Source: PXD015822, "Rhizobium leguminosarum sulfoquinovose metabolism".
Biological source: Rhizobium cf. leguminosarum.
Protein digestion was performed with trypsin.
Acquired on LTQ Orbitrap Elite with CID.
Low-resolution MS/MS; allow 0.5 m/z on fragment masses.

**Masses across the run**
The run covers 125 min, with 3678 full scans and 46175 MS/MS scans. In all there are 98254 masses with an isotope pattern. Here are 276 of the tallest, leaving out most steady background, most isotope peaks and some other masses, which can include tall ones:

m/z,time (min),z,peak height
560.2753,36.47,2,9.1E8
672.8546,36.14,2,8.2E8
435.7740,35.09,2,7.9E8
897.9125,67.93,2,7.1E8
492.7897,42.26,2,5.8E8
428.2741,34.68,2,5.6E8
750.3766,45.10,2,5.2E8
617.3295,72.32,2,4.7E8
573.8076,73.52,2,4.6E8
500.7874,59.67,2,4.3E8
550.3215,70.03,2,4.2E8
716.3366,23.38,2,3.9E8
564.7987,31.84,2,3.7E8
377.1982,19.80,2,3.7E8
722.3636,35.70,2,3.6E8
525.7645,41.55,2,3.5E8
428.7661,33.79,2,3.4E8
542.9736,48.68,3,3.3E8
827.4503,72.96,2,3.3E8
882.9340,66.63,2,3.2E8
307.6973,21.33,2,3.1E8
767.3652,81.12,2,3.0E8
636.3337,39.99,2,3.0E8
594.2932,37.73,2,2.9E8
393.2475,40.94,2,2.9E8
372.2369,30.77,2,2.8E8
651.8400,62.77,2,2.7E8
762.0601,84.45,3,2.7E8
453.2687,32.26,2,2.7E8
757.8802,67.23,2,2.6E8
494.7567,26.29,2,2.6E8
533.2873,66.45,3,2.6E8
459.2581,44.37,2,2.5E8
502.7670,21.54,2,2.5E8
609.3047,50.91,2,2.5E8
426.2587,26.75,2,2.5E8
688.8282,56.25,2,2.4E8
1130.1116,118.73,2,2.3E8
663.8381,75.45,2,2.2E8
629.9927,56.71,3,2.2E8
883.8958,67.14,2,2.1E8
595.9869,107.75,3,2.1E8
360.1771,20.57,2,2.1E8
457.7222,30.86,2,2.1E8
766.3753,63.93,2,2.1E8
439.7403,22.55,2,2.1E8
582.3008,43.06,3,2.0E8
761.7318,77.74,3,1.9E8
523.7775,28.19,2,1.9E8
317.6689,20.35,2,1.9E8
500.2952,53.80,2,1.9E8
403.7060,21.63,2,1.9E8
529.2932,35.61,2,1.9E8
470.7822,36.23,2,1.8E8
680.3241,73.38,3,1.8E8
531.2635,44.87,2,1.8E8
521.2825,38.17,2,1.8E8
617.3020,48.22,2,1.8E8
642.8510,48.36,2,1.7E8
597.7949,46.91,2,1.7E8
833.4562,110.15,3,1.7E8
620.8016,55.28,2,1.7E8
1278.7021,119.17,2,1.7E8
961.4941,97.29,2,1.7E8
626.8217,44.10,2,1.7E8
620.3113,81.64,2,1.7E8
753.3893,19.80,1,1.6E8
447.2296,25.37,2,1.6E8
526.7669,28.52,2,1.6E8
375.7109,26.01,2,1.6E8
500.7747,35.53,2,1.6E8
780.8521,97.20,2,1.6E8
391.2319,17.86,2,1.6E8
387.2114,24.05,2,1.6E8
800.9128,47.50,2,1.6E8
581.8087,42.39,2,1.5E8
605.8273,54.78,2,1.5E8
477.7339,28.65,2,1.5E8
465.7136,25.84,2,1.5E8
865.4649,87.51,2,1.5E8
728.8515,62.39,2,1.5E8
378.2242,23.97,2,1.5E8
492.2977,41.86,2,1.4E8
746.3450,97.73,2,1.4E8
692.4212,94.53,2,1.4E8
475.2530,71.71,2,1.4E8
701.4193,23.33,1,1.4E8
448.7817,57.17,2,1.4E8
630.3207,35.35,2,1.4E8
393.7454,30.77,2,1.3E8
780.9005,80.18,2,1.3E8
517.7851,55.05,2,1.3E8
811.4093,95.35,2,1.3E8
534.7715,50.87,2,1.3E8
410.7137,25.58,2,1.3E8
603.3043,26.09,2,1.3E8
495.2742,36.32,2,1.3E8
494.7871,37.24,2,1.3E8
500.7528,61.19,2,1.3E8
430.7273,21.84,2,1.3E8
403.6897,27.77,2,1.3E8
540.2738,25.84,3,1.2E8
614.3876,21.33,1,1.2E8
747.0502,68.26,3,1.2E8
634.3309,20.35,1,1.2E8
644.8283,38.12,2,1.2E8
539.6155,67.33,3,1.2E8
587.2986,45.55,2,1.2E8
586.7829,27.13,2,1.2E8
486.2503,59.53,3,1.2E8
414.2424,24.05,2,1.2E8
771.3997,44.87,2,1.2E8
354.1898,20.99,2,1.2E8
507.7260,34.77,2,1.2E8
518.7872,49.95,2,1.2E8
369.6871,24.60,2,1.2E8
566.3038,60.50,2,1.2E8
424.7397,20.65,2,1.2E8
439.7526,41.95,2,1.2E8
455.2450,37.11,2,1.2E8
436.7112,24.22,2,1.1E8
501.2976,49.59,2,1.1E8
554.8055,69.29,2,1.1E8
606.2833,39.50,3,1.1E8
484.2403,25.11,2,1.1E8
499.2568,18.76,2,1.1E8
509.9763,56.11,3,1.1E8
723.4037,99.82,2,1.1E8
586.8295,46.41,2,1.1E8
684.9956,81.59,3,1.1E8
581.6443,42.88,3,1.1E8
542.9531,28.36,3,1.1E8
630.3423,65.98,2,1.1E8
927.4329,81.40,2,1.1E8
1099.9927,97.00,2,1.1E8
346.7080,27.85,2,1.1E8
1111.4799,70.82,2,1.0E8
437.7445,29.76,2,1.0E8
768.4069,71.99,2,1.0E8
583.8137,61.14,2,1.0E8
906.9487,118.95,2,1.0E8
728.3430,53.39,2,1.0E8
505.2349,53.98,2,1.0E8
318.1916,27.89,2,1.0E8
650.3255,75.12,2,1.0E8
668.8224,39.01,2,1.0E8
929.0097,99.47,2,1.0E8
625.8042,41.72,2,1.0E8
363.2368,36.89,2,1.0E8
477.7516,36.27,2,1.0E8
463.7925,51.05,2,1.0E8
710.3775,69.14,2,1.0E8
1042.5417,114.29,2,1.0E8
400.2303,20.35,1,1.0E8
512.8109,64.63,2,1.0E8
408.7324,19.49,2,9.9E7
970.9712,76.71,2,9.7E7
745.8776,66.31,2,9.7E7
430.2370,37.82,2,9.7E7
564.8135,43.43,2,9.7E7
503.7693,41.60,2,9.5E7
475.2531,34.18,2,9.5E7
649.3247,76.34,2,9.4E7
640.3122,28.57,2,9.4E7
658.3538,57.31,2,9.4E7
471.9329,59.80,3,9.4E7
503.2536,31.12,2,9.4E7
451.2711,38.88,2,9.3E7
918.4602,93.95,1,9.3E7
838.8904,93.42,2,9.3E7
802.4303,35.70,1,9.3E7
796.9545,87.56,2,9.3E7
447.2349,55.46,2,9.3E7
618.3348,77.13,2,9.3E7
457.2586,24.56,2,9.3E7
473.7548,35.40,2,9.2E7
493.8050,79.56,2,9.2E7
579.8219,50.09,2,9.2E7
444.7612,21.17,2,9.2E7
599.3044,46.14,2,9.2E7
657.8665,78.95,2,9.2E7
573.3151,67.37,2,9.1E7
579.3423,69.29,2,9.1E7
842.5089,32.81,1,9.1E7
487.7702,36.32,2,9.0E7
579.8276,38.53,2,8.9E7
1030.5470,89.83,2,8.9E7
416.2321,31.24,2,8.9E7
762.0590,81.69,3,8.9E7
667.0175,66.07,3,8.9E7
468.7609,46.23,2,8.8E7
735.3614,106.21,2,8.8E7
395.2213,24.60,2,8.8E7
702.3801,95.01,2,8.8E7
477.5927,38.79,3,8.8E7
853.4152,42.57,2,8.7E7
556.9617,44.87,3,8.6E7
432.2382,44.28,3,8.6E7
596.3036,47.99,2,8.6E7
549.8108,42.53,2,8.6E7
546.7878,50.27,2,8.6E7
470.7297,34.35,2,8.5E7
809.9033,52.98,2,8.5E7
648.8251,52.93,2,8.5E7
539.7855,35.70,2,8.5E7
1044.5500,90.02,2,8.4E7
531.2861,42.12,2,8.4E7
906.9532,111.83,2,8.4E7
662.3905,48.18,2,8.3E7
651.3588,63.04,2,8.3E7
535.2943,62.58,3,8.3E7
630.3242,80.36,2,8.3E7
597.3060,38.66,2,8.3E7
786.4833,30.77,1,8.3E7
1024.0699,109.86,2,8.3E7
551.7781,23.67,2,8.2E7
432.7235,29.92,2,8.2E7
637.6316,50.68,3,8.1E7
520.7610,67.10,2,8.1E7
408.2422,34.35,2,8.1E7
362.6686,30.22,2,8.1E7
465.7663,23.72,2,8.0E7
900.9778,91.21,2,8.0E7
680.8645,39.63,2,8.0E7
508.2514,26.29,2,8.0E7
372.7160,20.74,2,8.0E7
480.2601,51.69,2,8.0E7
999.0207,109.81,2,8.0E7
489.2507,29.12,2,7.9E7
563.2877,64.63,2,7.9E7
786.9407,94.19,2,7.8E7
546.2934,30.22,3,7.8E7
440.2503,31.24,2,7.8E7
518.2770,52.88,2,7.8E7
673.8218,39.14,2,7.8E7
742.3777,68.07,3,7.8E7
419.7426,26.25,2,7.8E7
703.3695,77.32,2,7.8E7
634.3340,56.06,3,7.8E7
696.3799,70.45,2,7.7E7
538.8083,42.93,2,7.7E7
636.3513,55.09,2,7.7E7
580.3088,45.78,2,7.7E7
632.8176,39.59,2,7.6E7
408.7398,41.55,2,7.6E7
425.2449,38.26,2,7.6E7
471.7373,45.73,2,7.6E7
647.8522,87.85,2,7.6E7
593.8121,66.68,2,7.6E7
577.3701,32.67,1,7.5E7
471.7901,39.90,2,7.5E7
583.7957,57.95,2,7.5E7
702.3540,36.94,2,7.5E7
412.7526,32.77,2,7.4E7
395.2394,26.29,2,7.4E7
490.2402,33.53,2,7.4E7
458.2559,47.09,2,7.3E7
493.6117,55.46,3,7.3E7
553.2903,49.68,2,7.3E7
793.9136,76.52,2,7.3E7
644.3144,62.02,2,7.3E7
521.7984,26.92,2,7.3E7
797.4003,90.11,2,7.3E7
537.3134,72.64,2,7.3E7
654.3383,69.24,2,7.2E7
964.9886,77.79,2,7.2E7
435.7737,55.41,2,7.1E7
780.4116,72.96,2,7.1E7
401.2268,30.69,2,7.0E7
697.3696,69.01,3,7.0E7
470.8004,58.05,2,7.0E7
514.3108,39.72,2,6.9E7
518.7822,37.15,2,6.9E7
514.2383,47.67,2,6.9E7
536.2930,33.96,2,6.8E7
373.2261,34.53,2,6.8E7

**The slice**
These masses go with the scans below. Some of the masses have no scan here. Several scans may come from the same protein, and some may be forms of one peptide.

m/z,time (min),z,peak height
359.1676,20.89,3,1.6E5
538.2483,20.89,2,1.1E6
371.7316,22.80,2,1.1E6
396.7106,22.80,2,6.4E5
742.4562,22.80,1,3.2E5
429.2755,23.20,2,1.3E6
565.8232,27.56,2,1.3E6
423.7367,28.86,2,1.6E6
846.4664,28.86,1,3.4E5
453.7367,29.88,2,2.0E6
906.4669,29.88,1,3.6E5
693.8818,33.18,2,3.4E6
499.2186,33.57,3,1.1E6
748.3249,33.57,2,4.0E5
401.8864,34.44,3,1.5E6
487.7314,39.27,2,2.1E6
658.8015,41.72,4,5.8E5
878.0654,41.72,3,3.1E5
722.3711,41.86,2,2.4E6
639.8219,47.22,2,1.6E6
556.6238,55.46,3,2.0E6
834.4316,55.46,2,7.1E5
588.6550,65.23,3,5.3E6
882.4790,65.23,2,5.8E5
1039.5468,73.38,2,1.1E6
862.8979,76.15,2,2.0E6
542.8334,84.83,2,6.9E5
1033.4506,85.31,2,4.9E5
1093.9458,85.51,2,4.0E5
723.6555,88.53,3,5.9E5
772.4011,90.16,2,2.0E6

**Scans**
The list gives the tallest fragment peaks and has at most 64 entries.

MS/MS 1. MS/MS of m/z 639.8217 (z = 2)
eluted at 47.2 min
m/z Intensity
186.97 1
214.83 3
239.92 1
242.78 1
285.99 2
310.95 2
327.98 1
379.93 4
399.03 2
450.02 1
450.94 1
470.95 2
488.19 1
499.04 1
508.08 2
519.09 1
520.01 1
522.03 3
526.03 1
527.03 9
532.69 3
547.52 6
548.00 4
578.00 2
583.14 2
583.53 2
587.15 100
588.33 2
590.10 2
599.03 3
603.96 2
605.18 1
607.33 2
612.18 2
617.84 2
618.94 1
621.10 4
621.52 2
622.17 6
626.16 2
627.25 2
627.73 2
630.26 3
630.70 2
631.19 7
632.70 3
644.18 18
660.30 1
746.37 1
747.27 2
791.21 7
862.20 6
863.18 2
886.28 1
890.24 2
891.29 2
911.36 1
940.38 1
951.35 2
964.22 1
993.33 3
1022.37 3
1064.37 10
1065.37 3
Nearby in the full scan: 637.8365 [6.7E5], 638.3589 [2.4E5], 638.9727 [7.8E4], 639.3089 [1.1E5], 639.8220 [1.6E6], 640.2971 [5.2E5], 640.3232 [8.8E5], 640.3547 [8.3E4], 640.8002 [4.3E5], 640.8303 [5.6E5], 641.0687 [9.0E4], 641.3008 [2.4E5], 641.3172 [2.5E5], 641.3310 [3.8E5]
Assigned peaks: no assignments
Best hit: not identified

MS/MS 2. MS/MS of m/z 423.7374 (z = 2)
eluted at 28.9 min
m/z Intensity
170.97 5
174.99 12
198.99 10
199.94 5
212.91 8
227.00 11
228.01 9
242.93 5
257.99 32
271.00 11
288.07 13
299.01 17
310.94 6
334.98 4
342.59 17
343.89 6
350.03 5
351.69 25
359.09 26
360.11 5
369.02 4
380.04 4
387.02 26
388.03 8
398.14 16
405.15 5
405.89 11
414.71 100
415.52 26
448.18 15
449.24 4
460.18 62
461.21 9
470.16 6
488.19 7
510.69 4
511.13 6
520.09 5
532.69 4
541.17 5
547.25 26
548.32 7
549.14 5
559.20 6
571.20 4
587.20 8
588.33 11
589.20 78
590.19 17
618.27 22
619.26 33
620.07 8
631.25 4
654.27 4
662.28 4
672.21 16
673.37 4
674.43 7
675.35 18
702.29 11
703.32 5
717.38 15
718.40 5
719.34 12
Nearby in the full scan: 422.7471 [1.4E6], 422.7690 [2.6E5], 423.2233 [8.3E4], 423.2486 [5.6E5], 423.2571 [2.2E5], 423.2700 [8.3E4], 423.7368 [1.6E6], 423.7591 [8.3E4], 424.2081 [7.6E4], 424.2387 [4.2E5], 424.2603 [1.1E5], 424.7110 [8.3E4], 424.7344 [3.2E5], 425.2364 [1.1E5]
Assigned peaks: 174.99 -> y1 | 257.99 -> b3 | 288.07 -> y2 | 351.69 -> y6++ | 359.09 -> y3 | 360.11 -> y3 M+1 | 369.02 -> b4-H2O | 387.02 -> b4 | 388.03 -> b4 M+1 | 414.71 -> precursor-H2O++ | 460.18 -> y4 | 461.21 -> y4 M+1 | 470.16 -> b5-H2O | 488.19 -> b5 | 541.17 -> b6-H2O | 559.20 -> b6 | 571.20 -> y5-H2O | 589.20 -> y5 | 590.19 -> y5 M+1 | 654.27 -> b7-H2O | 672.21 -> b7 | 673.37 -> b7 M+1 | 702.29 -> y6 | 703.32 -> y6 M+1
Best hit: SGLETAIR
Match probability: 99%
Other candidates: none

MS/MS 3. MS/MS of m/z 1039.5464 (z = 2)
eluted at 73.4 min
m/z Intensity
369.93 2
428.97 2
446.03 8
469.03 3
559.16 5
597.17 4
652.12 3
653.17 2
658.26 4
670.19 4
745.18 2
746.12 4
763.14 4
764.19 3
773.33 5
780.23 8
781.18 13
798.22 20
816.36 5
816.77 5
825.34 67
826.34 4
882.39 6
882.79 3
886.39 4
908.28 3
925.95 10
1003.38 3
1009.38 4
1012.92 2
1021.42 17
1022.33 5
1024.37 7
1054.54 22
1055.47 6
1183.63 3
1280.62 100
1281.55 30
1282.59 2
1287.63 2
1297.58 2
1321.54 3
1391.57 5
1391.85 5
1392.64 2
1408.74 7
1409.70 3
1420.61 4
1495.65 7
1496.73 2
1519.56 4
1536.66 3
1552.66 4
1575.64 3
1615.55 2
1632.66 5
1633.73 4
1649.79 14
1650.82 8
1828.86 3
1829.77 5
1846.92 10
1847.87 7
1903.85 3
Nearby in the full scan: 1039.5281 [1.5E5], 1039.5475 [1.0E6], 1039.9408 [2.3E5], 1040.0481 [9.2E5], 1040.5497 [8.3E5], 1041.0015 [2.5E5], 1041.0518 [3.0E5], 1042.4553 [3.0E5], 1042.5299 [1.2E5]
Assigned peaks: 446.03 -> y4 | 559.16 -> y5 | 652.12 -> b7-H2O | 658.26 -> y6 | 670.19 -> b7 | 773.33 -> y7 | 780.23 -> b8-H2O | 781.18 -> b8-NH3 | 798.22 -> b8 | 825.34 -> y16++ | 882.39 -> y17++ | 886.39 -> y8 | 925.95 -> y18++ | 1024.37 -> b10 | 1054.54 -> y10 | 1055.47 -> y10 M+1 | 1183.63 -> y11 | 1280.62 -> y12 | 1281.55 -> y12 M+1 | 1287.63 -> b13-H2O | 1391.57 -> y13-NH3 | 1408.74 -> y13 | 1409.70 -> y13 M+1 | 1420.61 -> b14 | 1495.65 -> y14 | 1496.73 -> y14 M+1 | 1519.56 -> b15 | 1552.66 -> y15 | 1632.66 -> b16 | 1633.73 -> b16 M+1 | 1649.79 -> y16 | 1650.82 -> y16 M+1 | 1828.86 -> b18-H2O | 1829.77 -> b18-NH3 | 1846.92 -> b18 | 1847.87 -> b18 M+1 | 1903.85 -> b19
Best hit: VQSNPGSQPEPALDVITIGR
Match probability: 99%
Other candidates: none

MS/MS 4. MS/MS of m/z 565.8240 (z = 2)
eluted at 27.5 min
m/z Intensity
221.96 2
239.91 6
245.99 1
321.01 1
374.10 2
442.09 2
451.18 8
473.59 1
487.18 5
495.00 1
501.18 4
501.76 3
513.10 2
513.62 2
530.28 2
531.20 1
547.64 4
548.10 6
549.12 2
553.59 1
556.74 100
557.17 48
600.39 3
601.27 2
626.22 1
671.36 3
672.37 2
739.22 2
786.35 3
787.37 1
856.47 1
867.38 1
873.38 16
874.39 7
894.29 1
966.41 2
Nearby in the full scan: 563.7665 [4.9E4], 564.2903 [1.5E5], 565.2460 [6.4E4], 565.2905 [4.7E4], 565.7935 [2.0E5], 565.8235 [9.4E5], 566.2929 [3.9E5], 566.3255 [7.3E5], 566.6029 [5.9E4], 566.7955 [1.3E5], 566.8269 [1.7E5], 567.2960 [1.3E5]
Assigned peaks: 239.91 -> b2-H2O | 374.10 -> y3 | 487.18 -> y4 | 501.18 -> y9++ | 513.10 -> b5-H2O | 556.74 -> precursor-H2O++ | 600.39 -> y5 | 671.36 -> y6 | 672.37 -> y6 M+1 | 786.35 -> y7 | 787.37 -> y7 M+1 | 873.38 -> y8 | 874.39 -> y8 M+1
Best hit: EKSDALLQVK
Match probability: 99%
Other candidates: none

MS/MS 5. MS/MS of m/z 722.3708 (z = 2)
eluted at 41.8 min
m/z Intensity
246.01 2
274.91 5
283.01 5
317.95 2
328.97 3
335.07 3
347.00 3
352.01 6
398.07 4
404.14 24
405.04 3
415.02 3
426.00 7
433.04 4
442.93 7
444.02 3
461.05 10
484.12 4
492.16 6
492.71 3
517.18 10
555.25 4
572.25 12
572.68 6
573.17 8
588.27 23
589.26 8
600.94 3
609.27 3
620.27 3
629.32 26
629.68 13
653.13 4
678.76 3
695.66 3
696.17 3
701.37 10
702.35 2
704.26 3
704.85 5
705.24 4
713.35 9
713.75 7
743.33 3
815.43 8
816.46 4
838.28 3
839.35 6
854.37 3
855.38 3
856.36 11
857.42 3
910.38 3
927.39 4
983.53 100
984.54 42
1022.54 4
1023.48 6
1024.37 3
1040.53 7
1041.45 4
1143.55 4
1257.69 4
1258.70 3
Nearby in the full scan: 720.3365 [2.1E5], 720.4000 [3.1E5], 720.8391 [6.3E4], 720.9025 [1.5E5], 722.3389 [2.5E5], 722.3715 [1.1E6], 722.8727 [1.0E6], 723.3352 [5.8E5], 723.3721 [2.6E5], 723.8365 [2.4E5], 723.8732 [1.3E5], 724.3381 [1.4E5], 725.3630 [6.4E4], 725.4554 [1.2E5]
Assigned peaks: 246.01 -> y2 | 283.01 -> b4-H2O | 404.14 -> y4 | 405.04 -> y4 M+1 | 461.05 -> b5 | 517.18 -> y5 | 572.25 -> y11++ | 588.27 -> y6 | 589.26 -> y6 M+1 | 629.68 -> y13++ | 701.37 -> y7 | 702.35 -> y7 M+1 | 713.35 -> precursor-H2O++ | 743.33 -> b8 | 815.43 -> y8 | 816.46 -> y8 M+1 | 838.28 -> b9-H2O | 839.35 -> b9-NH3 | 856.36 -> b9 | 857.42 -> b9 M+1 | 910.38 -> b10-NH3 | 927.39 -> b10 | 983.53 -> y10 | 984.54 -> y10 M+1 | 1022.54 -> b11-H2O | 1023.48 -> b11-NH3 | 1024.37 -> b11-NH3 M+1 | 1040.53 -> b11 | 1041.45 -> b11 M+1 | 1143.55 -> y11 | 1257.69 -> y13 | 1258.70 -> y13 M+1
Best hit: SVGGC[+57.0215]PANIAIGTAR
Match probability: 99%
Other candidates: none

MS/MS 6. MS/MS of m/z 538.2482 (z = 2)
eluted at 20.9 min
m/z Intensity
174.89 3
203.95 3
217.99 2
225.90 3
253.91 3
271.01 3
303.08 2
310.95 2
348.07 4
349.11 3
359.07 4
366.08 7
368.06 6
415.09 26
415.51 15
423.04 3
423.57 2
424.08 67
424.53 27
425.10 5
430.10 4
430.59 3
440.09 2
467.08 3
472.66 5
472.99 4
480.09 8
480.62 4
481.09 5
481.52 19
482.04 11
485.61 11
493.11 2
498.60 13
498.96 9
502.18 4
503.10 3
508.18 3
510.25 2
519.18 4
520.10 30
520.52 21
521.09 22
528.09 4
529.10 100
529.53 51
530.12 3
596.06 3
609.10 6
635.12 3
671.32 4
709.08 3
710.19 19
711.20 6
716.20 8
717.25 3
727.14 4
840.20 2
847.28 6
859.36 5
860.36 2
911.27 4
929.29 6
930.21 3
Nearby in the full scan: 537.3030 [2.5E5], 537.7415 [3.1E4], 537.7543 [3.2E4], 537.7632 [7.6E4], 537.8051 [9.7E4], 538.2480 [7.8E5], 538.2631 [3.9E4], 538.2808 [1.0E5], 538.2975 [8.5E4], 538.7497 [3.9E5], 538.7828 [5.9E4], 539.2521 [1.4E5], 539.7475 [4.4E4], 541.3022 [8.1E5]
Assigned peaks: 217.99 -> y2 | 348.07 -> b3-H2O | 366.08 -> b3 | 415.09 -> y7-H2O++ | 424.08 -> y7++ | 467.08 -> b4 | 480.09 -> y4 | 481.52 -> y8++ | 529.10 -> precursor-H2O++ | 609.10 -> y5 | 710.19 -> y6 | 711.20 -> y6 M+1 | 727.14 -> b6 | 840.20 -> b7-H2O | 847.28 -> y7 | 911.27 -> b8-H2O | 929.29 -> b8 | 930.21 -> b8 M+1
Best hit: LDHTEMMAK
Match probability: 99%
Other candidates: none

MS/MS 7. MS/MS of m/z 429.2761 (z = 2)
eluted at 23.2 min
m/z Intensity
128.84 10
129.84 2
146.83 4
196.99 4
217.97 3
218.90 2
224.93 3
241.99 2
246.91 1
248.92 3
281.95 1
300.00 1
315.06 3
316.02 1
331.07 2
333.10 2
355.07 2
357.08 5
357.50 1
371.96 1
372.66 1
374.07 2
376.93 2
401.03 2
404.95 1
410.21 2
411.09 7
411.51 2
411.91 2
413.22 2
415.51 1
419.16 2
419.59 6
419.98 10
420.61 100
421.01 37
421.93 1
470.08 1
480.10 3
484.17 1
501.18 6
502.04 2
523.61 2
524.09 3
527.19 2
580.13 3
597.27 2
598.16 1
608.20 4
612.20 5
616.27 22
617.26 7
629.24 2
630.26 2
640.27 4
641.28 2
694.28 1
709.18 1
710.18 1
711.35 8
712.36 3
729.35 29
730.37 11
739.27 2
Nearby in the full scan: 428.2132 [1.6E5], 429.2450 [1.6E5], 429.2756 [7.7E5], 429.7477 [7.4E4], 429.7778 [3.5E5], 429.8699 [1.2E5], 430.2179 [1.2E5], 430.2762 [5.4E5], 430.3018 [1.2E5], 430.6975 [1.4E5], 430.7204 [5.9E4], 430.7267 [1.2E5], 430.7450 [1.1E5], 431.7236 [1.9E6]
Assigned peaks: 128.84 -> y1-H2O | 217.97 -> y2 | 241.99 -> b2 | 357.08 -> b3 | 411.09 -> b4-NH3 | 420.61 -> precursor-H2O++ | 421.01 -> precursor-NH3++ | 501.18 -> y5 | 502.04 -> y5 M+1 | 527.19 -> b5 | 616.27 -> y6 | 617.26 -> y6 M+1 | 640.27 -> b6 | 641.28 -> b6 M+1 | 711.35 -> b7 | 729.35 -> y7 | 730.37 -> y7 M+1
Best hit: KIDAVIAK
Match probability: 95%
Other candidates: none

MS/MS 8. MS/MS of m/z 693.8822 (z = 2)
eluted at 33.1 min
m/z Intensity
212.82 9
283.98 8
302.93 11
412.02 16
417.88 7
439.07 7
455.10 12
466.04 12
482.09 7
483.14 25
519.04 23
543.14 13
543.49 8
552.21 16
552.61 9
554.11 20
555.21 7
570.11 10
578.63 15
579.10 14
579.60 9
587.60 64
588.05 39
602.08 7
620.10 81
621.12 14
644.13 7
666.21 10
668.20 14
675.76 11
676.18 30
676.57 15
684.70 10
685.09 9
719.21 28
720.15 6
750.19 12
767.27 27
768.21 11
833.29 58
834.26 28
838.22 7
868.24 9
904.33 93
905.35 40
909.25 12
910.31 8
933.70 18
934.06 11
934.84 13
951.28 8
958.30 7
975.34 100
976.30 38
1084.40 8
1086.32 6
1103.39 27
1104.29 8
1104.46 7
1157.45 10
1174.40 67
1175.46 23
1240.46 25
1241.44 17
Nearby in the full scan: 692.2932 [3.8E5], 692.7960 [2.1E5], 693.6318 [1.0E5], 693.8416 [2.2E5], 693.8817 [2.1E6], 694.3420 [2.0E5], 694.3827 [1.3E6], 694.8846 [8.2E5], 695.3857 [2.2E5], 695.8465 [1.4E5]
Assigned peaks: 283.98 -> b3 | 302.93 -> y3 | 412.02 -> b4 | 455.10 -> a5 | 466.04 -> b5-NH3 | 483.14 -> b5 | 519.04 -> y5 | 552.21 -> y11++ | 554.11 -> b6 | 555.21 -> b6 M+1 | 587.60 -> y12++ | 602.08 -> y6-H2O | 620.10 -> y6 | 621.12 -> y6 M+1 | 644.13 -> y13++ | 668.20 -> b7 | 684.70 -> precursor-H2O++ | 719.21 -> y7 | 720.15 -> y7 M+1 | 750.19 -> b8-NH3 | 767.27 -> b8 | 768.21 -> b8 M+1 | 833.29 -> y8 | 834.26 -> y8 M+1 | 868.24 -> b9 | 904.33 -> y9 | 905.35 -> y9 M+1 | 951.28 -> b10-H2O | 958.30 -> y10-NH3 | 975.34 -> y10 | 976.30 -> y10 M+1 | 1084.40 -> b11 | 1086.32 -> y11-NH3 | 1103.39 -> y11 | 1104.29 -> y11 M+1 | 1157.45 -> y12-NH3 | 1174.40 -> y12 | 1175.46 -> y12 M+1 | 1240.46 -> b13 | 1241.44 -> b13 M+1
Best hit: VIAQAANVTTDGVK
Match probability: 99%
Other candidates: none

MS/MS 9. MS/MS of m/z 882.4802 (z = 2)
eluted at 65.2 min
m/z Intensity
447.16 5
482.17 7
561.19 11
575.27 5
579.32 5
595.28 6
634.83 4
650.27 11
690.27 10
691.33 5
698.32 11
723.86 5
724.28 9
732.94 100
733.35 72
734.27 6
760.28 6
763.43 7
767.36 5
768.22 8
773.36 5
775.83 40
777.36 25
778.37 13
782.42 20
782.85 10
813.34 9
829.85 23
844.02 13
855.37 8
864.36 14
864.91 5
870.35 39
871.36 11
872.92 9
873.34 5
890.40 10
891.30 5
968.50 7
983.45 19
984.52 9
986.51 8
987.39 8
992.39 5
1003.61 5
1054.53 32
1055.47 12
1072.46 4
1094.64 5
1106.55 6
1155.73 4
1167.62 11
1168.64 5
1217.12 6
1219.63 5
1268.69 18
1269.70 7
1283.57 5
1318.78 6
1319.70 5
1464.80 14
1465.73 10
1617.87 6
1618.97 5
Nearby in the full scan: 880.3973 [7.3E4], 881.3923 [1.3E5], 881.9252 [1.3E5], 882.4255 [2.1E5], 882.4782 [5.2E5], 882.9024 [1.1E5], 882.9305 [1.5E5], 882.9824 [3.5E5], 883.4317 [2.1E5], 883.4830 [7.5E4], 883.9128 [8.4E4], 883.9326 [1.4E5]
Assigned peaks: 561.19 -> y5 | 575.27 -> y11-H2O++ | 579.32 -> b6-H2O | 634.83 -> y12++ | 698.32 -> y6 | 732.94 -> y14++ | 763.43 -> b8-H2O | 782.42 -> y15++ | 813.34 -> y7 | 870.35 -> y8 | 871.36 -> y8 M+1 | 983.45 -> y9 | 984.52 -> y9 M+1 | 1054.53 -> y10 | 1055.47 -> y10 M+1 | 1167.62 -> y11 | 1168.64 -> y11 M+1 | 1268.69 -> y12 | 1269.70 -> y12 M+1 | 1318.78 -> b13 | 1319.70 -> b13 M+1 | 1464.80 -> y14 | 1465.73 -> y14 M+1 | 1617.87 -> b16 | 1618.97 -> b16 M+1
Best hit: ISVPVTLAIGDHDEAVK
Match probability: 99%
Other candidates: none

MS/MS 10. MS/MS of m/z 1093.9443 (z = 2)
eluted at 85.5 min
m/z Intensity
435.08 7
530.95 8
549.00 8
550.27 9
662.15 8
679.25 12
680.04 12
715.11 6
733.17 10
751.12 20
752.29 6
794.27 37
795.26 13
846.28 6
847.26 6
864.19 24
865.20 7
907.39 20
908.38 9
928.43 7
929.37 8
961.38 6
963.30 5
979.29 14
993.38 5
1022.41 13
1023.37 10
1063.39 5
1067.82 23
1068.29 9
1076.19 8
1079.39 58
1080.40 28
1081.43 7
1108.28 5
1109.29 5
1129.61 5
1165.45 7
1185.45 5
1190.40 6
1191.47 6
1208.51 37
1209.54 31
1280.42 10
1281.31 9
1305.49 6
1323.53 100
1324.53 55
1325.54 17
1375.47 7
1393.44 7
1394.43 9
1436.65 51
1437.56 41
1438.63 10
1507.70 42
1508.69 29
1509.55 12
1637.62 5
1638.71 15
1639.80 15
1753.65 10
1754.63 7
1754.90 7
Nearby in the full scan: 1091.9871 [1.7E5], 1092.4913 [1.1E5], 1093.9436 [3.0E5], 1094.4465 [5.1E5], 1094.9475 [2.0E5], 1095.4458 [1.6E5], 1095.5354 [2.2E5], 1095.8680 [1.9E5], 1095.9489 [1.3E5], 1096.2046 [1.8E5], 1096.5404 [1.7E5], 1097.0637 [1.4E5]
Assigned peaks: 435.08 -> y3 | 530.95 -> b5-H2O | 549.00 -> b5 | 550.27 -> y4 | 662.15 -> b6-H2O | 679.25 -> y5 | 680.04 -> b6 | 733.17 -> b7-H2O | 751.12 -> b7 | 752.29 -> b7 M+1 | 794.27 -> y6 | 795.26 -> y6 M+1 | 846.28 -> b8-H2O | 847.26 -> b8-NH3 | 864.19 -> b8 | 865.20 -> b8 M+1 | 907.39 -> y7 | 908.38 -> y7 M+1 | 961.38 -> b9-H2O | 979.29 -> b9 | 993.38 -> y17++ | 1022.41 -> y8 | 1023.37 -> y8 M+1 | 1079.39 -> y9 | 1080.40 -> y9 M+1 | 1108.28 -> b10 | 1165.45 -> b11 | 1190.40 -> y10-H2O | 1191.47 -> y10-NH3 | 1208.51 -> y10 | 1209.54 -> y10 M+1 | 1280.42 -> b12 | 1281.31 -> b12 M+1 | 1305.49 -> y11-H2O | 1323.53 -> y11 | 1324.53 -> y11 M+1 | 1375.47 -> b13-H2O | 1393.44 -> b13 | 1436.65 -> y12 | 1437.56 -> y12 M+1 | 1507.70 -> y13 | 1508.69 -> y13 M+1 | 1637.62 -> b15 | 1638.71 -> y14 | 1639.80 -> y14 M+1 | 1753.65 -> y15 | 1754.63 -> y15 M+1
Best hit: SDC[+57.0215]ADMALDEGDIDEDFIR
Match probability: 99%
Other candidates: none

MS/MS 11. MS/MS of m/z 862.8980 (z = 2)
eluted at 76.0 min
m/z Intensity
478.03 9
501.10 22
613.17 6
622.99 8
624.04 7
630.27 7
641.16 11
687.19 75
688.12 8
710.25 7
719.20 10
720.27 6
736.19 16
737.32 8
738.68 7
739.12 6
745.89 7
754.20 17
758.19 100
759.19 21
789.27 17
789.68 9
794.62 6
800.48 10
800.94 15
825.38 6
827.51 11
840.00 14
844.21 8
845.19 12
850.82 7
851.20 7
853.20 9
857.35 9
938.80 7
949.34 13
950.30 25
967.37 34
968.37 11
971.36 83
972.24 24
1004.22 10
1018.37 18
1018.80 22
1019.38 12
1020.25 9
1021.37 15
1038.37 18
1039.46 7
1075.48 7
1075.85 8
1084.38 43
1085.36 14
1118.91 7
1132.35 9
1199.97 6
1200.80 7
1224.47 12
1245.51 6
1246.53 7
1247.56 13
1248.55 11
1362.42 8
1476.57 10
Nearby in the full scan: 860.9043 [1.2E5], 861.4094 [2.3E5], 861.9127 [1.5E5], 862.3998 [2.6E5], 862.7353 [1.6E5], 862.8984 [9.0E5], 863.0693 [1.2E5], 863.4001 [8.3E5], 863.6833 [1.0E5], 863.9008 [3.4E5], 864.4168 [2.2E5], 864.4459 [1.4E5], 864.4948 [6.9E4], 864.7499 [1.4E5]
Assigned peaks: 478.03 -> b4 | 501.10 -> y3 | 630.27 -> y4 | 641.16 -> b5 | 687.19 -> y5 | 688.12 -> y5 M+1 | 736.19 -> b6-H2O | 738.68 -> y12++ | 754.20 -> b6 | 758.19 -> y6 | 759.19 -> y6 M+1 | 851.20 -> b7-NH3 | 857.35 -> y7 | 949.34 -> b8-H2O | 950.30 -> b8-NH3 | 967.37 -> b8 | 968.37 -> b8 M+1 | 971.36 -> y8 | 972.24 -> y8 M+1 | 1021.37 -> b9-NH3 | 1038.37 -> b9 | 1039.46 -> b9 M+1 | 1084.38 -> y9 | 1085.36 -> y9 M+1 | 1224.47 -> b11 | 1247.56 -> y10 | 1248.55 -> y10 M+1 | 1362.42 -> y11 | 1476.57 -> y12
Best hit: TFNDYINVAGEYYR
Match probability: 99%
Other candidates: none

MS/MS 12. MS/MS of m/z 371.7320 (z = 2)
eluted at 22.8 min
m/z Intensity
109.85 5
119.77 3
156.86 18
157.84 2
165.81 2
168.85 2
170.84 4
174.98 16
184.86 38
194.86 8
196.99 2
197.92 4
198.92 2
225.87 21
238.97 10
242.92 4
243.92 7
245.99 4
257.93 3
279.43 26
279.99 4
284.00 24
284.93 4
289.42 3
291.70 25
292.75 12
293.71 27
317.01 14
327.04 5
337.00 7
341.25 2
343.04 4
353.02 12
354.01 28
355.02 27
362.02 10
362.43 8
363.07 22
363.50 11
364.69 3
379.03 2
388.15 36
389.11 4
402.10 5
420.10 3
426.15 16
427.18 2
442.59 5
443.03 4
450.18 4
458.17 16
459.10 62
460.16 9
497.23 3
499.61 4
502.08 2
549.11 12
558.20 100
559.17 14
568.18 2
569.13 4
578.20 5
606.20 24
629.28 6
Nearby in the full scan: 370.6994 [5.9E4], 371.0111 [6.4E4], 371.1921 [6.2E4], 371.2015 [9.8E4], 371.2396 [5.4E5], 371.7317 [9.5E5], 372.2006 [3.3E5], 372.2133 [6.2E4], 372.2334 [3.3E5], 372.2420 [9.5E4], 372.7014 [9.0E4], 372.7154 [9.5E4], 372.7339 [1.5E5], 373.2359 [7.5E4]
Assigned peaks: 156.86 -> y1-H2O or a2 | 174.98 -> y1 | 184.86 -> b2 | 245.99 -> y2 | 279.43 -> y6++ | 284.00 -> b3 | 317.01 -> y3 | 337.00 -> b4-H2O | 362.43 -> precursor-H2O++ | 388.15 -> y4 | 389.11 -> y4 M+1 | 426.15 -> b5 | 427.18 -> b5 M+1 | 459.10 -> y5 | 460.16 -> y5 M+1 | 497.23 -> b6 | 558.20 -> y6 | 559.17 -> y6 M+1 | 568.18 -> b7 | 629.28 -> y7
Best hit: LAVAAAAR
Match probability: 95%
Other candidates: none

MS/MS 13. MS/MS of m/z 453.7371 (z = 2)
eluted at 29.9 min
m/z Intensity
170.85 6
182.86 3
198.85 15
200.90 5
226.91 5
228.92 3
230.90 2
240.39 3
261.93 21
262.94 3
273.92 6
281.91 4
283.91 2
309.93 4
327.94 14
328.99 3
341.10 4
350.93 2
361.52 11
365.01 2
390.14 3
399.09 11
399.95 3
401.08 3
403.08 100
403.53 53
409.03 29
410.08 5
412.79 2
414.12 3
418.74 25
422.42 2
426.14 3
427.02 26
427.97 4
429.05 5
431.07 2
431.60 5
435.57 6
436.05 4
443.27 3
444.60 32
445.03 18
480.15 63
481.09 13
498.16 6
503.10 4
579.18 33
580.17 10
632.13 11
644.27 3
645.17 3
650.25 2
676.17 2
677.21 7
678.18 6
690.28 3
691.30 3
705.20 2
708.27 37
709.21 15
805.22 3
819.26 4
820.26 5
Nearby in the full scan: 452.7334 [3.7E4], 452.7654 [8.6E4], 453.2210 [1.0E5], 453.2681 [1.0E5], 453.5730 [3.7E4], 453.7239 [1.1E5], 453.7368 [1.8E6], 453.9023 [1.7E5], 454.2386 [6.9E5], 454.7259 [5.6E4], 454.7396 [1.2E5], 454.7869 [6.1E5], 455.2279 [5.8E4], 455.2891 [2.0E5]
Assigned peaks: 170.85 -> a2 | 198.85 -> b2 | 261.93 -> y2 | 309.93 -> b3-H2O | 327.94 -> b3 | 399.09 -> a4 | 403.08 -> y7++ | 409.03 -> y3 | 410.08 -> y3 M+1 | 427.02 -> b4 | 427.97 -> b4 M+1 | 444.60 -> precursor-H2O++ | 480.15 -> y4 | 481.09 -> y4 M+1 | 498.16 -> b5 | 579.18 -> y5 | 580.17 -> y5 M+1 | 645.17 -> b6 | 690.28 -> y6-H2O | 708.27 -> y6 | 709.21 -> y6 M+1 | 805.22 -> y7
Best hit: TPEVAFSR
Match probability: 99%
Other candidates: none

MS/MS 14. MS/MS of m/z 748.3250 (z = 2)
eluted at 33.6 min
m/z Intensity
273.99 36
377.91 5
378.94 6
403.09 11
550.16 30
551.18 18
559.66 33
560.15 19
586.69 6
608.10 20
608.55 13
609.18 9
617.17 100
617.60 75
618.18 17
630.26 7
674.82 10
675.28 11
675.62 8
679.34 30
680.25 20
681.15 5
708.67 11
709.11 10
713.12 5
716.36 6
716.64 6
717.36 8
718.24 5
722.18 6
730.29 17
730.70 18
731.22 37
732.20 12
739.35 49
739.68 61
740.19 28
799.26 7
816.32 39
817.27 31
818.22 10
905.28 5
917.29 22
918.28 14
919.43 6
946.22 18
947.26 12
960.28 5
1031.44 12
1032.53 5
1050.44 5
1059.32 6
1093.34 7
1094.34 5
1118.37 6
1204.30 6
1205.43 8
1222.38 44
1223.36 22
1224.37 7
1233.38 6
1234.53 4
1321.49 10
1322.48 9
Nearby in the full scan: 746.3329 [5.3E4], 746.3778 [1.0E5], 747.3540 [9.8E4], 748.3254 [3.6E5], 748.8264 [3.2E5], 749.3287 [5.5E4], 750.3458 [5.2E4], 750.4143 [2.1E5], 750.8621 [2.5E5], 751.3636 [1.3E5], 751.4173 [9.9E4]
Assigned peaks: 273.99 -> y2 | 377.91 -> b3 | 403.09 -> y3 | 550.16 -> y4 | 559.66 -> y9++ | 617.17 -> y10++ | 674.82 -> y11++ | 679.34 -> y5 | 739.68 -> precursor-H2O++ | 816.32 -> y6 | 917.29 -> y7 | 918.28 -> y7 M+1 | 946.22 -> b8 | 947.26 -> b8 M+1 | 1031.44 -> y8 | 1032.53 -> y8 M+1 | 1093.34 -> b9 | 1094.34 -> b9 M+1 | 1118.37 -> y9 | 1204.30 -> b10-H2O | 1205.43 -> b10-NH3 | 1222.38 -> b10 | 1223.36 -> b10 M+1 | 1233.38 -> y10 | 1234.53 -> y10 M+1 | 1321.49 -> b11 | 1322.48 -> b11 M+1
Best hit: FDDSNTHEFEVR
Match probability: 99%
Other candidates: none

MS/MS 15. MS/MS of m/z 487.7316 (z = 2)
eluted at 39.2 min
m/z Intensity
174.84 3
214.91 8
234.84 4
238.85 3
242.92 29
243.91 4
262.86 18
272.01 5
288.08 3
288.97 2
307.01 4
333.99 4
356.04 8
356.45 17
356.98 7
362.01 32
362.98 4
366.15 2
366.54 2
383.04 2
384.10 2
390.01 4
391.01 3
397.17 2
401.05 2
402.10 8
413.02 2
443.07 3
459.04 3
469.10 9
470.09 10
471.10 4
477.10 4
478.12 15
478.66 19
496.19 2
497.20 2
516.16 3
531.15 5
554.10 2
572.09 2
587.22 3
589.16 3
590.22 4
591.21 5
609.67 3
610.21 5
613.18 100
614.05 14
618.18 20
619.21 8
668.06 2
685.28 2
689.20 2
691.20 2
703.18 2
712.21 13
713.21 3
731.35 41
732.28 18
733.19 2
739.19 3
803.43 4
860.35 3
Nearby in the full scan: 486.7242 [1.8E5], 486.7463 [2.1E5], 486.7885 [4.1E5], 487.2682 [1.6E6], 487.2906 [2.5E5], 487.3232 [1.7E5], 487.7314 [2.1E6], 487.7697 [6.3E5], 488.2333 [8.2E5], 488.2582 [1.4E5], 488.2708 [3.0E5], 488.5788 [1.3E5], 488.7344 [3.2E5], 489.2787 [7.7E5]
Assigned peaks: 262.86 -> b2 | 272.01 -> y2 | 307.01 -> y5++ | 333.99 -> a3 | 356.45 -> y6++ | 362.01 -> b3 | 362.98 -> b3 M+1 | 383.04 -> y3-H2O | 384.10 -> y3-NH3 | 401.05 -> y3 | 459.04 -> b4 | 478.66 -> precursor-H2O++ | 516.16 -> y4 | 613.18 -> y5 | 614.05 -> y5 M+1 | 703.18 -> b6 | 712.21 -> y6 | 713.21 -> y6 M+1
Best hit: FDVPDEPR
Match probability: 99%
Other candidates: none

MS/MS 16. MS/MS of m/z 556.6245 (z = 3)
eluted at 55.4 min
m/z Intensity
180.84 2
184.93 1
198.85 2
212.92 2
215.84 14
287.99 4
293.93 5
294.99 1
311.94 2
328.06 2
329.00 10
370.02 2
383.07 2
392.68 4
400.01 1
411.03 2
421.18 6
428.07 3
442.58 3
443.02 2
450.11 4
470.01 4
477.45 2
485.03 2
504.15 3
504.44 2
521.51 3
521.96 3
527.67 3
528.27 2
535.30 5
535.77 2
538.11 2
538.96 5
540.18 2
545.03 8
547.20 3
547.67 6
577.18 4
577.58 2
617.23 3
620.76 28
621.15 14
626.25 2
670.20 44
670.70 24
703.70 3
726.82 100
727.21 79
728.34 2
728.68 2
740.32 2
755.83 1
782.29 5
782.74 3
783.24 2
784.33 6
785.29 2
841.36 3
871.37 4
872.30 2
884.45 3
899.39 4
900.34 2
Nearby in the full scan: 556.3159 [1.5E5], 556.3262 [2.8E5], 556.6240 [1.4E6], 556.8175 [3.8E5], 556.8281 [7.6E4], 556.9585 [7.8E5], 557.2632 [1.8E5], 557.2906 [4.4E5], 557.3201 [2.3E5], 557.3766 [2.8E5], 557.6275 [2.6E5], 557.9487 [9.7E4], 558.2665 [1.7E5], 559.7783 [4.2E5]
Assigned peaks: 198.85 -> b2-NH3 | 215.84 -> b2 | 329.00 -> b3 | 428.07 -> b4 | 470.01 -> y4 | 577.18 -> y11++ | 620.76 -> y12++ | 626.25 -> y6 | 670.20 -> y13++ | 726.82 -> y14++
Best hit: SQLVSVADELGVGHEK
Match probability: 99%
Other candidates: none

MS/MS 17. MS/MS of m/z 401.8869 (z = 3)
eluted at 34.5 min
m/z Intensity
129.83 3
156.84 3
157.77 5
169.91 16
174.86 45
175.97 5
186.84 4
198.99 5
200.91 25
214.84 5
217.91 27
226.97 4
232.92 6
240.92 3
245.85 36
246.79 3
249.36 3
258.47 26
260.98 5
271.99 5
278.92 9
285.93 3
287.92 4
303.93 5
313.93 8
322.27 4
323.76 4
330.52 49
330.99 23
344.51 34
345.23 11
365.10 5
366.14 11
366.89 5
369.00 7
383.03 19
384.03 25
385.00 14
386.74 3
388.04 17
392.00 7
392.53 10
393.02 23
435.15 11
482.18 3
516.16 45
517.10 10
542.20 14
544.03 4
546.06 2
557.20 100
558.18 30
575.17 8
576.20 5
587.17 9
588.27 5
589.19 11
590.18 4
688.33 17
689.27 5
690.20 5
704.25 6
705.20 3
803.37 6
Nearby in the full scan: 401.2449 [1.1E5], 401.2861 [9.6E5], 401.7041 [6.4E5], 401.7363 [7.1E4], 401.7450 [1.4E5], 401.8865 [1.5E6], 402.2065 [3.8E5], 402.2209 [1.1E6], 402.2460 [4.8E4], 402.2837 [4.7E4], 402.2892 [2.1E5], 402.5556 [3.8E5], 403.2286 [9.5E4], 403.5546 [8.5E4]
Assigned peaks: 174.86 -> y1 | 344.51 -> b7++ | 383.03 -> y3-H2O | 384.03 -> y3-NH3 | 393.02 -> b8-H2O++ | 435.15 -> b4 | 516.16 -> y4 | 517.10 -> y4 M+1 | 589.19 -> b6 | 590.18 -> b6 M+1 | 688.33 -> b7 | 689.27 -> b7 M+1 | 803.37 -> b8
Best hit: LAHLPGVDPER
Match probability: 99%
Other candidates: none

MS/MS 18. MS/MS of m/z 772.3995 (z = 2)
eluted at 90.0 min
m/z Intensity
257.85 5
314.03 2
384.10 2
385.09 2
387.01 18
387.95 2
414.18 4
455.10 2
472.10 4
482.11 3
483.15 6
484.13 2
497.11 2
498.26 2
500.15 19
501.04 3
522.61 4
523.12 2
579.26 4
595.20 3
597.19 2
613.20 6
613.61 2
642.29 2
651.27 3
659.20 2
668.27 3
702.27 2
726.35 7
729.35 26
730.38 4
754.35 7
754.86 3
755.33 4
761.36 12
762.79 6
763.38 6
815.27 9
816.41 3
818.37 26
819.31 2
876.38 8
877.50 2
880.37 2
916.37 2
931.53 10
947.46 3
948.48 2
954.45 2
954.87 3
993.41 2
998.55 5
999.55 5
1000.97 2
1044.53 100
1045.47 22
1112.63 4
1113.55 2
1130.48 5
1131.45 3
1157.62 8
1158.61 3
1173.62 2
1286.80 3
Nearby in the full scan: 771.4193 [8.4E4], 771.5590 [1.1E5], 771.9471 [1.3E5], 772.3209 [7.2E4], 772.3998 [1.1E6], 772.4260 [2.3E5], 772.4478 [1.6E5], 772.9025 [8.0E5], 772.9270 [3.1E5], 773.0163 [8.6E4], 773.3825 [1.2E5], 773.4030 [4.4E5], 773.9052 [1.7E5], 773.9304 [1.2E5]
Assigned peaks: 387.01 -> b3 | 387.95 -> b3 M+1 | 414.18 -> y4 | 472.10 -> a4 | 482.11 -> b4-H2O | 500.15 -> b4 | 501.04 -> b4 M+1 | 597.19 -> b5 | 651.27 -> b6-NH3 | 668.27 -> b6 | 729.35 -> y7 | 730.38 -> y7 M+1 | 763.38 -> precursor-H2O++ | 815.27 -> b7 | 816.41 -> b7 M+1 | 876.38 -> y8 | 877.50 -> y8 M+1 | 947.46 -> y9 | 948.48 -> y9 M+1 | 1044.53 -> y10 | 1045.47 -> y10 M+1 | 1130.48 -> b10 | 1131.45 -> b10 M+1 | 1157.62 -> y11 | 1158.61 -> y11 M+1
Best hit: WAELPAFPSMPVAK
Match probability: 99%
Other candidates: none

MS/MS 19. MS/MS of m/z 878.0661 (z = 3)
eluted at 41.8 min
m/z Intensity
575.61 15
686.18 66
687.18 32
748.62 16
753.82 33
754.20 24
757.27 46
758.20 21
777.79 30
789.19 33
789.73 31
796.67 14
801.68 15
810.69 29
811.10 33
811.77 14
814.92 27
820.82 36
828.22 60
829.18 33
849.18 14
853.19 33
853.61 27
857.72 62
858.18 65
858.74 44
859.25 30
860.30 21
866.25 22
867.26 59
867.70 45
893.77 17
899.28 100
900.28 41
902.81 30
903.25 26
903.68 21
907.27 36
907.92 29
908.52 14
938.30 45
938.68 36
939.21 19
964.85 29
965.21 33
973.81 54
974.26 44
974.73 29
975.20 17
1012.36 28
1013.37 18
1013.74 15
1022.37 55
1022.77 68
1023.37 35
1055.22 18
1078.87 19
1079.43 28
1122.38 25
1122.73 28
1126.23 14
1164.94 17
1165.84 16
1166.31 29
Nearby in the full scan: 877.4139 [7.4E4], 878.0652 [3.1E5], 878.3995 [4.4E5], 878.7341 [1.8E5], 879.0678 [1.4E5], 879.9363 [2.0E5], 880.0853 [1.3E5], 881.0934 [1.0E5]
Assigned peaks: 686.18 -> y6 | 687.18 -> y6 M+1 | 753.82 -> y15++ | 757.27 -> y7 | 758.20 -> y7 M+1 | 777.79 -> y23+++ | 789.19 -> y16++ | 811.10 -> b16++ | 820.82 -> y24+++ | 828.22 -> y8 | 829.18 -> y8 M+1 | 857.72 -> y17++ | 867.26 -> b17++ | 899.28 -> y9 | 900.28 -> y9 M+1 | 902.81 -> b18++ | 907.27 -> y18++ | 938.30 -> b19++ | 964.85 -> y19++ or b20-H2O++ | 973.81 -> b20++ | 1012.36 -> y10 | 1013.37 -> y10 M+1 | 1022.37 -> y20++ or b21++ | 1055.22 -> b10 | 1078.87 -> y21++ | 1122.73 -> y22++ | 1126.23 -> b11 | 1164.94 -> b24++
Best hit: GDESSLDDVHAGNADHLAAAPVGEER
Match probability: 99%
Other candidates: none

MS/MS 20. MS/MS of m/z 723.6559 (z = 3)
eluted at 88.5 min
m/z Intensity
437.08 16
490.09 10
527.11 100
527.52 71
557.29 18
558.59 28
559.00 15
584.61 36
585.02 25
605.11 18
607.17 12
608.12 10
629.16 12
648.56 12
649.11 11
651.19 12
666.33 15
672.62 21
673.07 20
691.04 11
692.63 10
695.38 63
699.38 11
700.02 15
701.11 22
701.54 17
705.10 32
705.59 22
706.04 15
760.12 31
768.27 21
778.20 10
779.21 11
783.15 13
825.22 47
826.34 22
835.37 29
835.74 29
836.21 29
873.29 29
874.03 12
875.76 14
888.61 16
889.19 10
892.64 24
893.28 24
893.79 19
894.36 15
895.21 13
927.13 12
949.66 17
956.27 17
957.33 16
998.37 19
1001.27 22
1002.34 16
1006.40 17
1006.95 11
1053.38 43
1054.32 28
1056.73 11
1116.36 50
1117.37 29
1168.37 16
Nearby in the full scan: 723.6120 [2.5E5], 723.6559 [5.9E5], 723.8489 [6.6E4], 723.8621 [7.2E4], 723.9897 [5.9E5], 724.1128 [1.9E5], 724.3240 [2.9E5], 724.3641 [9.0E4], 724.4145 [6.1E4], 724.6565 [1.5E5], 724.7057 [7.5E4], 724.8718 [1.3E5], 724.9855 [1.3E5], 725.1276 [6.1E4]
Assigned peaks: 437.08 -> b8++ | 490.09 -> y4 | 527.11 -> y9++ | 558.59 -> b10++ | 584.61 -> y10++ | 605.11 -> y5 | 607.17 -> b11++ | 629.16 -> b6 | 672.62 -> b12++ | 701.11 -> b13++ | 705.10 -> y12++ | 760.12 -> b7 | 768.27 -> y6 | 825.22 -> y7 | 826.34 -> y7 M+1 | 873.29 -> b8 | 875.76 -> b16++ | 956.27 -> y8 | 998.37 -> b18++ | 1001.27 -> b9 | 1002.34 -> b9 M+1 | 1053.38 -> y9 | 1054.32 -> y9 M+1 | 1116.36 -> b10 | 1117.37 -> b10 M+1 | 1168.37 -> y10
Best hit: DASHFAMLQDPMGYDAMIR
Match probability: 99%
Other candidates: none

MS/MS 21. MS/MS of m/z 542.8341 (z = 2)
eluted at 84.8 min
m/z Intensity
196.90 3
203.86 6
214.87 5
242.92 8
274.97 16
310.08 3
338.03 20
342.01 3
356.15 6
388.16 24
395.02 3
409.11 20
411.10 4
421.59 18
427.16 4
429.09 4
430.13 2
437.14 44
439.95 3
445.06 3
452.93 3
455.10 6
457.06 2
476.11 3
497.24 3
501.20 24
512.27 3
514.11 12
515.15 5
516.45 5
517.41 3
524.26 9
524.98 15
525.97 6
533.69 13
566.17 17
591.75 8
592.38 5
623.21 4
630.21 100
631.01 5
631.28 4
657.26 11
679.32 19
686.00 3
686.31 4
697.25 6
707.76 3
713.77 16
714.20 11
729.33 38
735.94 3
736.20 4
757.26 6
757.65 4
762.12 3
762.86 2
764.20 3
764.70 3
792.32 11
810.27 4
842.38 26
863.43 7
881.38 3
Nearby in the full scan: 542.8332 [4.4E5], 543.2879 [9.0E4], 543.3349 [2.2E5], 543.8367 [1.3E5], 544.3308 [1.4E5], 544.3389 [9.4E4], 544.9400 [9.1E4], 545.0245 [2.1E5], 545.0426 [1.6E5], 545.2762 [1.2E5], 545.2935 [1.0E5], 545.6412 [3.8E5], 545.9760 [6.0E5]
Assigned peaks: 242.92 -> b2 | 274.97 -> y3 | 338.03 -> b3-H2O | 356.15 -> b3 | 388.16 -> y4 | 421.59 -> y8++ | 427.16 -> a4 | 437.14 -> b4-H2O | 455.10 -> b4 | 501.20 -> y5 | 533.69 -> precursor-H2O++ | 566.17 -> b5-H2O | 630.21 -> y6 | 631.01 -> y6 M+1 | 679.32 -> b6-H2O | 697.25 -> b6 | 729.33 -> y7 | 792.32 -> b7-H2O | 810.27 -> b7 | 842.38 -> y8 | 863.43 -> b8-H2O | 881.38 -> b8
Best hit: ELLVEIIAGK
Match probability: 99%
Other candidates: none

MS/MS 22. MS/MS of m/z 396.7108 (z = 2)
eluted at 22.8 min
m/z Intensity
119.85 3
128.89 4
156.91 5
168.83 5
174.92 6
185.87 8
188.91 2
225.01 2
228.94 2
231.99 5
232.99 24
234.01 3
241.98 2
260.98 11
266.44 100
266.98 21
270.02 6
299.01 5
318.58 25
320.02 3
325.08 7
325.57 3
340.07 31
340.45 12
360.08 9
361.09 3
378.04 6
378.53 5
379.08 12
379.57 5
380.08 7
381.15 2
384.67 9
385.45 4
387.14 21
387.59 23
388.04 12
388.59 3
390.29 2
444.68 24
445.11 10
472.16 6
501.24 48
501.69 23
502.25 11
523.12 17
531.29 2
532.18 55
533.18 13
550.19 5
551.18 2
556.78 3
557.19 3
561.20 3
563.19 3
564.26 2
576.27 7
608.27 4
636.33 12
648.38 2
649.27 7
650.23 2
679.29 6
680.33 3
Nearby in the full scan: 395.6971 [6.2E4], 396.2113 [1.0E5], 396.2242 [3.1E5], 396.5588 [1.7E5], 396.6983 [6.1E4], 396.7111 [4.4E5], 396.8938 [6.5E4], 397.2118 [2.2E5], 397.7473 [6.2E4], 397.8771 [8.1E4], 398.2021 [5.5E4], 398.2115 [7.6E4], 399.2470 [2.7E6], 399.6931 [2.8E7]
Assigned peaks: no assignments
Best hit: not identified

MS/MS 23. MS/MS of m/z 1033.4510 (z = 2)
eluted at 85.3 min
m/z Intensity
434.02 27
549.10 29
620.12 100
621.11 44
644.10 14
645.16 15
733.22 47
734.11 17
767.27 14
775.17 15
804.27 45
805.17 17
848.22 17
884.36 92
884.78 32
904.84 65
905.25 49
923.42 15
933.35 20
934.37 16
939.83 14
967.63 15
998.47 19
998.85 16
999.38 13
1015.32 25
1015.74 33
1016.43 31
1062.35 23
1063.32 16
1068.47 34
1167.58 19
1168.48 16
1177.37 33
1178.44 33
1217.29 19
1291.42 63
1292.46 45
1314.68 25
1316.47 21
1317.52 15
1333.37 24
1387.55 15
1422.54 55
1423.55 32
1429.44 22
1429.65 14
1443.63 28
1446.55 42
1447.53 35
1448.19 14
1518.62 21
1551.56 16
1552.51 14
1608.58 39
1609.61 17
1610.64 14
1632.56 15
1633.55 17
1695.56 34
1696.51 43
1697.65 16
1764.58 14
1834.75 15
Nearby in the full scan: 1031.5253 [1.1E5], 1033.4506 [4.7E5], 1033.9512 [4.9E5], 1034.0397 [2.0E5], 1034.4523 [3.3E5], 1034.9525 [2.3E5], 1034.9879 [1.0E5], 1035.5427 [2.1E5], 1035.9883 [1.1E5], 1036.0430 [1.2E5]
Assigned peaks: 434.02 -> y4 | 549.10 -> y5 | 620.12 -> y6 | 621.11 -> y6 M+1 | 644.10 -> b6 | 733.22 -> y7 | 734.11 -> y7 M+1 | 767.27 -> y14-H2O++ | 775.17 -> b7 | 804.27 -> y8 | 805.17 -> y8 M+1 | 848.22 -> y16++ | 904.84 -> y17++ | 933.35 -> y9 | 1062.35 -> y10 | 1063.32 -> y10 M+1 | 1177.37 -> y11 | 1291.42 -> y12 | 1292.46 -> y12 M+1 | 1316.47 -> b12-NH3 | 1317.52 -> b12-NH3 M+1 | 1333.37 -> b12 | 1422.54 -> y13 | 1423.55 -> y13 M+1 | 1429.44 -> b13-NH3 | 1446.55 -> b13 | 1447.53 -> b13 M+1 | 1551.56 -> y14 | 1552.51 -> y14 M+1 | 1608.58 -> y15 | 1609.61 -> y15 M+1 | 1632.56 -> b15 | 1633.55 -> b15 M+1 | 1695.56 -> y16 | 1696.51 -> y16 M+1 | 1834.75 -> b17
Best hit: AWLSGEMNDEEAIADMAGR
Match probability: 99%
Other candidates: none

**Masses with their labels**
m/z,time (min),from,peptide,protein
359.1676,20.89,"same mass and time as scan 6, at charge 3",LDHTEMMAK,Alpha/beta hydrolase (A0A7Y2R9Z0)
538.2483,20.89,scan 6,LDHTEMMAK,Alpha/beta hydrolase (A0A7Y2R9Z0)
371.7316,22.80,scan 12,LAVAAAAR,5-dehydro-2-deoxygluconokinase (A0A154IK11)
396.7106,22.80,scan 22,no label,-
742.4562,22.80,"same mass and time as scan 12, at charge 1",LAVAAAAR,5-dehydro-2-deoxygluconokinase (A0A154IK11)
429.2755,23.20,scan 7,KIDAVIAK,5-dehydro-2-deoxygluconokinase (A0A154IK11)
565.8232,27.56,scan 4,EKSDALLQVK,Regulator (A0A1L3ZCT2)
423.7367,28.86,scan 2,SGLETAIR,Regulator (A0A1L3ZCT2)
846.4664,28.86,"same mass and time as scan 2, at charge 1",SGLETAIR,Regulator (A0A1L3ZCT2)
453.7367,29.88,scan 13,TPEVAFSR,Regulator (A0A1L3ZCT2)
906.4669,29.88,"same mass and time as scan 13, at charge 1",TPEVAFSR,Regulator (A0A1L3ZCT2)
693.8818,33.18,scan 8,VIAQAANVTTDGVK,Alpha/beta hydrolase (A0A7Y2R9Z0)
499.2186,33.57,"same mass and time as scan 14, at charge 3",FDDSNTHEFEVR,Alpha/beta fold hydrolase (A0A179BD70)
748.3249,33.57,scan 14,FDDSNTHEFEVR,Alpha/beta fold hydrolase (A0A179BD70)
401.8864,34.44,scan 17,LAHLPGVDPER,Alpha/beta fold hydrolase (A0A179BD70)
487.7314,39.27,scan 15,FDVPDEPR,Alpha/beta fold hydrolase (A0A179BD70)
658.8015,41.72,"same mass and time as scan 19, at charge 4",GDESSLDDVHAGNADHLAAAPVGEER,Regulator (A0A1L3ZCT2)
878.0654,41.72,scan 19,GDESSLDDVHAGNADHLAAAPVGEER,Regulator (A0A1L3ZCT2)
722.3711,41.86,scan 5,SVGGC[+57.0215]PANIAIGTAR,5-dehydro-2-deoxygluconokinase (A0A154IK11)
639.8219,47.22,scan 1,no label,-
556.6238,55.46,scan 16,SQLVSVADELGVGHEK,5-dehydro-2-deoxygluconokinase (A0A154IK11)
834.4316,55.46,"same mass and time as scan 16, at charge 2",SQLVSVADELGVGHEK,5-dehydro-2-deoxygluconokinase (A0A154IK11)
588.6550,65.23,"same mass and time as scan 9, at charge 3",ISVPVTLAIGDHDEAVK,Alpha/beta hydrolase (A0A7Y2R9Z0)
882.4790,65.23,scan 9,ISVPVTLAIGDHDEAVK,Alpha/beta hydrolase (A0A7Y2R9Z0)
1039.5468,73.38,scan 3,VQSNPGSQPEPALDVITIGR,5-dehydro-2-deoxygluconokinase (A0A154IK11)
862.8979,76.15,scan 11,TFNDYINVAGEYYR,Alpha/beta hydrolase (A0A7Y2R9Z0)
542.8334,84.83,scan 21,ELLVEIIAGK,5-dehydro-2-deoxygluconokinase (A0A154IK11)
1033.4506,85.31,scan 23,AWLSGEMNDEEAIADMAGR,5-dehydro-2-deoxygluconokinase (A0A154IK11)
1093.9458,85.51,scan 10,SDC[+57.0215]ADMALDEGDIDEDFIR,5-dehydro-2-deoxygluconokinase (A0A154IK11)
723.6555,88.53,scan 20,DASHFAMLQDPMGYDAMIR,Alpha/beta hydrolase (A0A7Y2R9Z0)
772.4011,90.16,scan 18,WAELPAFPSMPVAK,a variant or close relative of Alpha/beta hydrolase (A0A7Y2R9Z0)

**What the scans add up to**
- Scans 2, 4, 13 and 19: 4 peptides of Regulator (BMW22_19070, A0A1L3ZCT2, Rhizobium leguminosarum). These scans cover residues 4-11, 118-151 and 355-364 of its 401 residues.
- Scans 3, 5, 7, 10, 12, 16, 21 and 23: 8 peptides of 5-dehydro-2-deoxygluconokinase (A4A59_17525, A0A154IK11, Rhizobium leguminosarum). These scans cover residues 2-21, 44-58, 120-138, 378-393, 400-407, 507-516, 555-562 and 611-629 of its 644 residues.
- Scans 6, 8, 9, 11, 18 and 20: 6 peptides of Alpha/beta hydrolase (HLI17_28175, A0A7Y2R9Z0, Rhizobium laguerreae) or of its close relatives.
- Scans 14, 15 and 17: 3 peptides of Alpha/beta fold hydrolase (A4U53_33200, A0A179BD70, Rhizobium leguminosarum). These scans cover residues 33-40, 166-176 and 224-235 of its 306 residues.